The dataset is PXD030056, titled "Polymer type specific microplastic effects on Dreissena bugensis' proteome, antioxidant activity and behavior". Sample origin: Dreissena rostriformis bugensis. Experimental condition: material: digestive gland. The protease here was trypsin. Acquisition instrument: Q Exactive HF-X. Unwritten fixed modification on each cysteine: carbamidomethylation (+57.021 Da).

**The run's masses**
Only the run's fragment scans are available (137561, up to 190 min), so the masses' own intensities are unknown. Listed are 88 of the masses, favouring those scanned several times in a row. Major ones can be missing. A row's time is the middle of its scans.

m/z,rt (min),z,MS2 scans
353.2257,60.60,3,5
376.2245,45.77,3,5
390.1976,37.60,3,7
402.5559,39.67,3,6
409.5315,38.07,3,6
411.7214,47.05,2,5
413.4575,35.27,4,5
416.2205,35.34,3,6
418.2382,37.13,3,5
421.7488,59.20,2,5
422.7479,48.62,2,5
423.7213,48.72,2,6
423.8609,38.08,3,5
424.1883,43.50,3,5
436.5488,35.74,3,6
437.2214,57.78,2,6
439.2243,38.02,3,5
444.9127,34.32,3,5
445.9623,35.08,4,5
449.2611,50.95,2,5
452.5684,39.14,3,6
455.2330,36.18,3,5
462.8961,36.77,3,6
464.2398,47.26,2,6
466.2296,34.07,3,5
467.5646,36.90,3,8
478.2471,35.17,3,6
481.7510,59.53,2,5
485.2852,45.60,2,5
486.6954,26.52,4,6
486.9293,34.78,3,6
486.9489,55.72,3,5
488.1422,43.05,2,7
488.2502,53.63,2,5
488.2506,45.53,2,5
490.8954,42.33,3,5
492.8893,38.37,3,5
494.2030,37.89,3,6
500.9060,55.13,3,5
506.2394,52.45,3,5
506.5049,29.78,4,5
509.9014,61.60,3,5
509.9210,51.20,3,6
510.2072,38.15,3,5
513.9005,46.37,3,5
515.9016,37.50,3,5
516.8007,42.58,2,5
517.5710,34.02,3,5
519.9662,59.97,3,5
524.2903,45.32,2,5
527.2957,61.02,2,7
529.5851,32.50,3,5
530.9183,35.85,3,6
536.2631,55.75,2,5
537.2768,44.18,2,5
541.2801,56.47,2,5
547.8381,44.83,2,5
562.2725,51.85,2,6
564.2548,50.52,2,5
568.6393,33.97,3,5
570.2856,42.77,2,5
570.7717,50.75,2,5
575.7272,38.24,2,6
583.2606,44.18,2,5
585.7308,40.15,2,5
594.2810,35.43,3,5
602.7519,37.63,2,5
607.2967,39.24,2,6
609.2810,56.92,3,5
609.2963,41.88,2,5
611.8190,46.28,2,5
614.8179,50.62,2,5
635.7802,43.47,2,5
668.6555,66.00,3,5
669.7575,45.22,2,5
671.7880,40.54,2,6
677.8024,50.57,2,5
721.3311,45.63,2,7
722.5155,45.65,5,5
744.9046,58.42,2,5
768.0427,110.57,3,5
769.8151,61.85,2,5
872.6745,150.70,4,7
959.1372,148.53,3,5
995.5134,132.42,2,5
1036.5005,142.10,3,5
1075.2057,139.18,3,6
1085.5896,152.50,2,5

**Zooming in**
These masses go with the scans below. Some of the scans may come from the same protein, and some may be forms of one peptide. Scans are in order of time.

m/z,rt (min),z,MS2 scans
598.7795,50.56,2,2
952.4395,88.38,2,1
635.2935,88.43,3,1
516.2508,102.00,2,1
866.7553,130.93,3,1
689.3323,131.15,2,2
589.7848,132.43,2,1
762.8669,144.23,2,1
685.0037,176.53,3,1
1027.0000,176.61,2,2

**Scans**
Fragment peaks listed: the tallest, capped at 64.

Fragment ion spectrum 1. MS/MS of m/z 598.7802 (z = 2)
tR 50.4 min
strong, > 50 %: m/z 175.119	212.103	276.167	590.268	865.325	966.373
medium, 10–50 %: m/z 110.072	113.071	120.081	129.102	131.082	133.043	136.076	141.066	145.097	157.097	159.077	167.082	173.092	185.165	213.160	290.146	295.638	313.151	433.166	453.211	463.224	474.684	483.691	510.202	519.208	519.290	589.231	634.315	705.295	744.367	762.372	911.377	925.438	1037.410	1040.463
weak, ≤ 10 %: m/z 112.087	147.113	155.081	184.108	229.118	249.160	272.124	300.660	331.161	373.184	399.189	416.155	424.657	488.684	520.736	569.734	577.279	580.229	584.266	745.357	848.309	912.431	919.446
Labelled peaks: {"112.09": "imm R-NH3", "129.10": "a1+", "136.08": "imm Y", "157.10": "b1+", "175.12": "y1+", "272.12": "b2+", "276.17": "y2+", "373.18": "y3-H2O+", "463.22": "y7++", "519.29": "y4+", "520.74": "y8++", "590.27": "parent-NH3++", "634.32": "y5+", "744.37": "y6-H2O+", "762.37": "y6+", "925.44": "y7+", "1040.46": "y8+"}
Hits:
1) [Carbamyl]-LDYQDKDTR, fairly confident

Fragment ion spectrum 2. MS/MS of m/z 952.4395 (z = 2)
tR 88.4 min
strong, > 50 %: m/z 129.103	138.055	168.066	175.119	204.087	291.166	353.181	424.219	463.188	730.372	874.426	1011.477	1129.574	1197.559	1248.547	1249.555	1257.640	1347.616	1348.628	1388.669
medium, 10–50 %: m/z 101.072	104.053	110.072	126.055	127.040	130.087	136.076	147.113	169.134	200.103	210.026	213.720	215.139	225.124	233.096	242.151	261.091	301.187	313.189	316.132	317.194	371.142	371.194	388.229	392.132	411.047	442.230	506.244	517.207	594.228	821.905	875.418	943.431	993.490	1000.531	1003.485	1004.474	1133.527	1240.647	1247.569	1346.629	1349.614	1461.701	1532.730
Labelled peaks: {"104.05": "imm M", "110.07": "imm H", "129.10": "y1-H2O+", "130.09": "y1-NH3+", "147.11": "y1+", "291.17": "y3+", "316.13": "b3-H2O+", "392.13": "MEM internal", "463.19": "b4+", "506.24": "y10++", "594.23": "b5+", "730.37": "y7+", "874.43": "y9+", "943.43": "parent-H2O++", "993.49": "y10-H2O+", "1011.48": "y10+", "1197.56": "y11+"}
Hits:
1) TTMEMIWHGSPDNLGSK, confident

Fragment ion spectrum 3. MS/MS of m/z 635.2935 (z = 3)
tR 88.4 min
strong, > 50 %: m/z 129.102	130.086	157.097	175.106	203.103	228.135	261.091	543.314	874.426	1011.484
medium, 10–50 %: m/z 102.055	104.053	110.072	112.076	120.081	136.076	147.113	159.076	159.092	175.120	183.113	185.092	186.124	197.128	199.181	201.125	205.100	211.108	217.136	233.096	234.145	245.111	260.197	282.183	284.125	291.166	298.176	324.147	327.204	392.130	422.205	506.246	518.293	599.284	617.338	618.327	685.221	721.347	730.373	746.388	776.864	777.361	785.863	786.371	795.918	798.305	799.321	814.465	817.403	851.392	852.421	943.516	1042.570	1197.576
Same neutral mass as scan 2, at another charge and at about the same time. Shared peaks include that scan's y1+, y3+, y7+, y9+, y10+ and y10++.
Labelled peaks: {"102.06": "imm E", "104.05": "imm M", "110.07": "imm H", "129.10": "y1-H2O+", "130.09": "y1-NH3+", "147.11": "y1+", "159.09": "imm W", "175.11": "a2+", "185.09": "b2-H2O+", "203.10": "b2+", "205.10": "TM-CO internal", "228.14": "NL internal", "233.10": "TM internal", "234.15": "y2+", "261.09": "ME internal", "291.17": "y3+", "324.15": "WH internal", "392.13": "MEM internal", "506.25": "y10++", "518.29": "y5+", "599.28": "y11++", "721.35": "y13++", "730.37": "y7+", "776.86": "y14-H2O++", "777.36": "y14-NH3++", "785.86": "y14++", "786.37": "y14++ isotope", "817.40": "y8+", "851.39": "y15++", "874.43": "y9+", "1011.48": "y10+"}
Hits:
1) TTMEMIWHGSPDNLGSK, confident

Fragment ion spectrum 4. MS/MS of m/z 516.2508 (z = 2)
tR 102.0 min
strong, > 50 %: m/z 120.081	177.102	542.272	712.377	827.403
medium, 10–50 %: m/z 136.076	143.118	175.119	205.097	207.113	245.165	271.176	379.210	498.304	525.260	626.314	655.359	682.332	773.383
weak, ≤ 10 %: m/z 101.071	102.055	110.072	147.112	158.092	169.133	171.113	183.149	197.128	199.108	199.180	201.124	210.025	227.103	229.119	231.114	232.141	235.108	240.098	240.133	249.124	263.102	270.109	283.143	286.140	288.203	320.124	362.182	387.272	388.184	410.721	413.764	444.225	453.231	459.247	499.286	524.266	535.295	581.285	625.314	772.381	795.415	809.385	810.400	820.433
Labelled peaks: {"120.08": "imm F", "136.08": "imm Y", "143.12": "GL-CO internal", "158.09": "y1-NH3+", "171.11": "GL internal", "175.12": "y1+", "177.10": "a2+", "205.10": "b2+", "232.14": "y2+", "235.11": "FD-CO internal", "263.10": "FD internal", "286.14": "DGL internal", "320.12": "b3+", "362.18": "y3-NH3+", "379.21": "y3+", "542.27": "y4+", "655.36": "y5+", "712.38": "y6+", "827.40": "y7+"}
Hits:
1) GFDGLYFGR, confident

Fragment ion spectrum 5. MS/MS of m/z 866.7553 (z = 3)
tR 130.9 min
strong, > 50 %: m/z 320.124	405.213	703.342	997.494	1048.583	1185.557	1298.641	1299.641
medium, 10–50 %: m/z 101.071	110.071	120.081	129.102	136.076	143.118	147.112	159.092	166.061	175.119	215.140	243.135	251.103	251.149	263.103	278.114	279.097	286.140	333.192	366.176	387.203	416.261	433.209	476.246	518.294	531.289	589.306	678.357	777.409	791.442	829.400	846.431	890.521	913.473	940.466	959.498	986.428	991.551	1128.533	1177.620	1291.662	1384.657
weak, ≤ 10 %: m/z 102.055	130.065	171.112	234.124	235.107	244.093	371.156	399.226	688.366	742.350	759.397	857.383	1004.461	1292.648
Labelled peaks: {"101.07": "imm Q", "102.06": "imm E", "110.07": "imm H", "120.08": "imm F", "129.10": "y1-H2O+", "136.08": "imm Y", "147.11": "y1+", "251.15": "b2+", "286.14": "y5-H2O++", "366.18": "b3+", "589.31": "y5+", "688.37": "y6+", "742.35": "b6+", "759.40": "y7+", "829.40": "y8-NH3+", "846.43": "y8+", "857.38": "b7+", "959.50": "y9+", "986.43": "b8+", "1384.66": "y12+"}
Hits:
1) LHDYNVDEKVYDFLSAVQDQAK selected as M+1, confident

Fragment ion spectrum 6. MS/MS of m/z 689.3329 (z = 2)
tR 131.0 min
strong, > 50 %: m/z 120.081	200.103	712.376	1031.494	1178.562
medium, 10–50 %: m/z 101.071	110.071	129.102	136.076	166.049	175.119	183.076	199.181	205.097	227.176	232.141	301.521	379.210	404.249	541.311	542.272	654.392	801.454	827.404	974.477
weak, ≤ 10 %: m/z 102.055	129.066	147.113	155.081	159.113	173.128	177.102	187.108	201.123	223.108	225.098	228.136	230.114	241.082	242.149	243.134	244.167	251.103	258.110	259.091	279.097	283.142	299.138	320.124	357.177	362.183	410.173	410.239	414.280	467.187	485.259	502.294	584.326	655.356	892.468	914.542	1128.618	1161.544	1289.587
Relative to scan 4, this peptide measures about 346.16 Da heavier. Shared peaks include scan 4's y1+, y2+, y3+, y4+, y5+, y6+ and y7+.
Labelled peaks: {"101.07": "imm Q", "120.08": "imm F", "136.08": "imm Y", "175.12": "y1+", "177.10": "FG-CO internal", "183.08": "b2-NH3+", "200.10": "b2+", "205.10": "FG internal", "232.14": "y2+", "320.12": "GFD internal", "362.18": "y3-NH3+", "379.21": "y3+", "542.27": "y4+", "655.36": "y5+", "712.38": "y6+", "827.40": "y7+", "974.48": "y8+", "1031.49": "y9+", "1161.54": "y10-NH3+", "1178.56": "y10+", "1289.59": "y11-NH3+"}
Hits:
1) AQFGFDGLYFGR, confident

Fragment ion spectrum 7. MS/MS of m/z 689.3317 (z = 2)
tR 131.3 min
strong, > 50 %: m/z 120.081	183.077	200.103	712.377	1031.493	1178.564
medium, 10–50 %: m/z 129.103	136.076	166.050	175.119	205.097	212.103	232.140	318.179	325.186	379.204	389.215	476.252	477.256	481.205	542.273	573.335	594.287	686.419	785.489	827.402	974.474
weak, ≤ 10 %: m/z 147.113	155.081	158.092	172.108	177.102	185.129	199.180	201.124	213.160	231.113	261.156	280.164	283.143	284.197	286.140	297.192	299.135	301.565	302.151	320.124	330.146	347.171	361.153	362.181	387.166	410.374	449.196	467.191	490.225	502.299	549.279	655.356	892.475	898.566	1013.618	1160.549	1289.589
Same precursor as scan 6 and at about the same time. Shared peaks include that scan's y2+, y4+, y5+, y6+, y7+, y8+, y9+ and y10+.
Labelled peaks: {"120.08": "imm F", "136.08": "imm Y", "158.09": "y1-NH3+", "172.11": "a2+", "175.12": "y1+", "177.10": "FG-CO internal", "183.08": "b2-NH3+", "200.10": "b2+", "205.10": "FG internal", "232.14": "y2+", "286.14": "DGL internal", "320.12": "GFD internal", "330.15": "b3-NH3+", "347.17": "b3+", "362.18": "y3-NH3+", "387.17": "b4-NH3+", "467.19": "FGFD internal", "542.27": "y4+", "655.36": "y5+", "712.38": "y6+", "827.40": "y7+", "974.47": "y8+", "1031.49": "y9+", "1160.55": "y10-H2O+", "1178.56": "y10+", "1289.59": "y11-NH3+"}
Hits:
1) AQFGFDGLYFGR, confident

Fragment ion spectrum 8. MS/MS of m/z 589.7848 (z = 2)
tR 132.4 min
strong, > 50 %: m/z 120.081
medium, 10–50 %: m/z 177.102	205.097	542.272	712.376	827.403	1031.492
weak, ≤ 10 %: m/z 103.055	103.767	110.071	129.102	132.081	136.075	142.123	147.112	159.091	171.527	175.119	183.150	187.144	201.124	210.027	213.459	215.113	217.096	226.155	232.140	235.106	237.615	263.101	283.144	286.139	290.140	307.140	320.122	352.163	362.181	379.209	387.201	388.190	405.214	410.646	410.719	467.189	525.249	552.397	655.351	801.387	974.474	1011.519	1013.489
Relative to scan 4, the neutral mass is about 147.07 Da heavier. Shared peaks include that scan's y1+, y2+, y3+, y4+, y5+, y6+ and y7+. Moved by the same mass: that scan's b2+ to 352.16 (b3+ here), b3+ to 467.19 (b4+ here).
Labelled peaks: {"120.08": "imm F", "136.08": "imm Y", "175.12": "y1+", "177.10": "a2+", "205.10": "b2+", "215.11": "y2-NH3+", "232.14": "y2+", "235.11": "FD-CO internal", "263.10": "FD internal", "286.14": "DGL internal", "320.12": "GFD internal", "352.16": "b3+", "362.18": "y3-NH3+", "379.21": "y3+", "467.19": "b4+", "525.25": "y4-NH3+", "542.27": "y4+", "655.35": "y5+", "712.38": "y6+", "827.40": "y7+", "974.47": "y8+", "1013.49": "y9-H2O+", "1031.49": "y9+"}
Hits:
1) FGFDGLYFGR, confident

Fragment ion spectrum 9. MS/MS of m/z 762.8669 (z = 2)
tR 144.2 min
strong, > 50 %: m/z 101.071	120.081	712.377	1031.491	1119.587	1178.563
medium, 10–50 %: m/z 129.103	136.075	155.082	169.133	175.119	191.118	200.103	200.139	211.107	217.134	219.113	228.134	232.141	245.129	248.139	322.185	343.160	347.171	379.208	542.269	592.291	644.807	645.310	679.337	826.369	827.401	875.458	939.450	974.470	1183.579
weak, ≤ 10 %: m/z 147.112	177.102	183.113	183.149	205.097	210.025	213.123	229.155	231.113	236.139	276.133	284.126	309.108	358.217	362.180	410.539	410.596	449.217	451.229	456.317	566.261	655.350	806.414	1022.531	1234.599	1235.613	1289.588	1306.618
Against scan 6, this peptide measures about 147.07 Da heavier. The peaks in common include that scan's y3+, y4+, y5+, y6+, y7+, y8+, y9+ and y10+. Moved by the same mass: scan 6's b2+ to 347.17 (b3+ here).
Labelled peaks: {"101.07": "imm Q", "120.08": "imm F", "136.08": "imm Y", "175.12": "y1+", "177.10": "FG-CO internal", "191.12": "a2+", "200.10": "AQ internal", "205.10": "FG internal", "219.11": "b2+", "232.14": "y2+", "248.14": "QF-CO internal", "276.13": "QF internal", "347.17": "b3+", "362.18": "y3-NH3+", "379.21": "y3+", "542.27": "y4+", "644.81": "y11-H2O++", "645.31": "y11-NH3++", "655.35": "y5+", "712.38": "y6+", "827.40": "y7+", "974.47": "y8+", "1031.49": "y9+", "1178.56": "y10+", "1289.59": "y11-NH3+", "1306.62": "y11+"}
Hits:
1) FAQFGFDGLYFGR, confident

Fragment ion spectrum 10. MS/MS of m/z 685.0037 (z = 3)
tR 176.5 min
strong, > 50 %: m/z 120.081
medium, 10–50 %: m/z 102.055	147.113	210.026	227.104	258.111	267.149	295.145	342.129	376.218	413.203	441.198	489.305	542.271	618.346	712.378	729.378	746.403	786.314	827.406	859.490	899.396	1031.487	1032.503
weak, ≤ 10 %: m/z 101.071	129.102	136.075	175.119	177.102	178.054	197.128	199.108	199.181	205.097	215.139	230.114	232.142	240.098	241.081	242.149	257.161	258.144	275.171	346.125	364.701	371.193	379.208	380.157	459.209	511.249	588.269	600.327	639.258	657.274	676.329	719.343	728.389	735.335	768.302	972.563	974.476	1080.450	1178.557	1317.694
Against scan 9, this peptide measures about 528.27 Da heavier. The peaks in common include that scan's y2+, y3+, y4+, y6+, y7+, y8+, y9+ and y10+.
Labelled peaks: {"101.07": "imm Q", "102.06": "a1+", "120.08": "imm F", "136.08": "imm Y", "175.12": "y1+", "230.11": "a2+", "232.14": "y2+", "240.10": "b2-H2O+", "241.08": "b2-NH3+", "258.11": "b2+", "379.21": "y3+", "511.25": "b5-H2O+", "542.27": "y4+", "676.33": "b6+", "712.38": "y6+", "827.41": "y7+", "974.48": "y8+", "1031.49": "y9+", "1178.56": "y10+"}
Hits:
1) EQASLFAQFGFDGLYFGR, fairly confident
Likely also present: FFPEDVSEELIQEITQK (3+), giving y1+ 147.11, y2+ 275.17, b2+ 295.15, y3+ 376.22, y4+ 489.31, y5+ 618.35, b6+ 735.34, y6+ 746.40, y7+ 859.49, b9+ 1080.45, y11+ 1317.69

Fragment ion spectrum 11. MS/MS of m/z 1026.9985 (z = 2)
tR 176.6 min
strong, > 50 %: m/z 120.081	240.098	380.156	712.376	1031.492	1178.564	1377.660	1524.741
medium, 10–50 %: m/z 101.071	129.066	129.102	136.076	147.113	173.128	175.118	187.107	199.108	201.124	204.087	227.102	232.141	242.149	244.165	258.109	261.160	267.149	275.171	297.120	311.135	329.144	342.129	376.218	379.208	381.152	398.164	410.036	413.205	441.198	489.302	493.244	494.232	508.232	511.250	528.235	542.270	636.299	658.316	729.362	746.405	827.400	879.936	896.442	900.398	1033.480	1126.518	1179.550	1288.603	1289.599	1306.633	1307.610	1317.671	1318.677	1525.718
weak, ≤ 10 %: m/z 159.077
The same neutral mass as scan 10, at another charge and at about the same time. Shared peaks include that scan's y1+, y2+, y3+, y4+, y6+, y7+, y9+ and y10+.
Labelled peaks: {"101.07": "imm Q", "120.08": "imm F", "136.08": "imm Y", "159.08": "AS internal", "173.13": "SL-CO internal", "175.12": "y1+", "201.12": "SL internal", "232.14": "y2+", "240.10": "b2-H2O+", "258.11": "b2+", "261.16": "LF internal", "311.14": "b3-H2O+", "329.14": "b3+", "379.21": "y3+", "398.16": "b4-H2O+", "511.25": "b5-H2O+", "542.27": "y4+", "658.32": "b6-H2O+", "712.38": "y6+", "729.36": "b7-H2O+", "827.40": "y7+", "1031.49": "y9+", "1178.56": "y10+", "1288.60": "y11-H2O+", "1289.60": "y11-NH3+", "1306.63": "y11+", "1377.66": "y12+", "1524.74": "y13+"}
Hits:
1) EQASLFAQFGFDGLYFGR, confident

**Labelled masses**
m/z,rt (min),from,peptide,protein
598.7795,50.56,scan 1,[Carbamyl]-LDYQDKDTR,alpha-mannosidase (A0A9D4M9P2)
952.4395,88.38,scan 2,TTMEMIWHGSPDNLGSK,alpha-mannosidase (A0A9D4M9P2)
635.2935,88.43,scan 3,TTMEMIWHGSPDNLGSK,alpha-mannosidase (A0A9D4M9P2)
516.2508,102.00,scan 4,GFDGLYFGR,alpha-mannosidase (A0A9D4M9P2)
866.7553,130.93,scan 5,LHDYNVDEKVYDFLSAVQDQAK selected as M+1,alpha-mannosidase (A0A9D4M9P2)
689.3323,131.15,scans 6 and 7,AQFGFDGLYFGR,alpha-mannosidase (A0A9D4M9P2)
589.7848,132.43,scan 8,FGFDGLYFGR,alpha-mannosidase (A0A9D4M9P2)
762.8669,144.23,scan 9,FAQFGFDGLYFGR,alpha-mannosidase (A0A9D4M9P2)
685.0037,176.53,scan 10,EQASLFAQFGFDGLYFGR,alpha-mannosidase (A0A9D4M9P2)
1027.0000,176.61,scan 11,EQASLFAQFGFDGLYFGR,alpha-mannosidase (A0A9D4M9P2)

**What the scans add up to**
- Scans 1, 2, 3, 4, 5, 6, 7, 8, 9, 10 and 11: 8 peptides of alpha-mannosidase (DPMN_035724, A0A9D4M9P2, Dreissena polymorpha). These scans cover residues 496-522, 526-542 and 577-598 of its 1342 residues.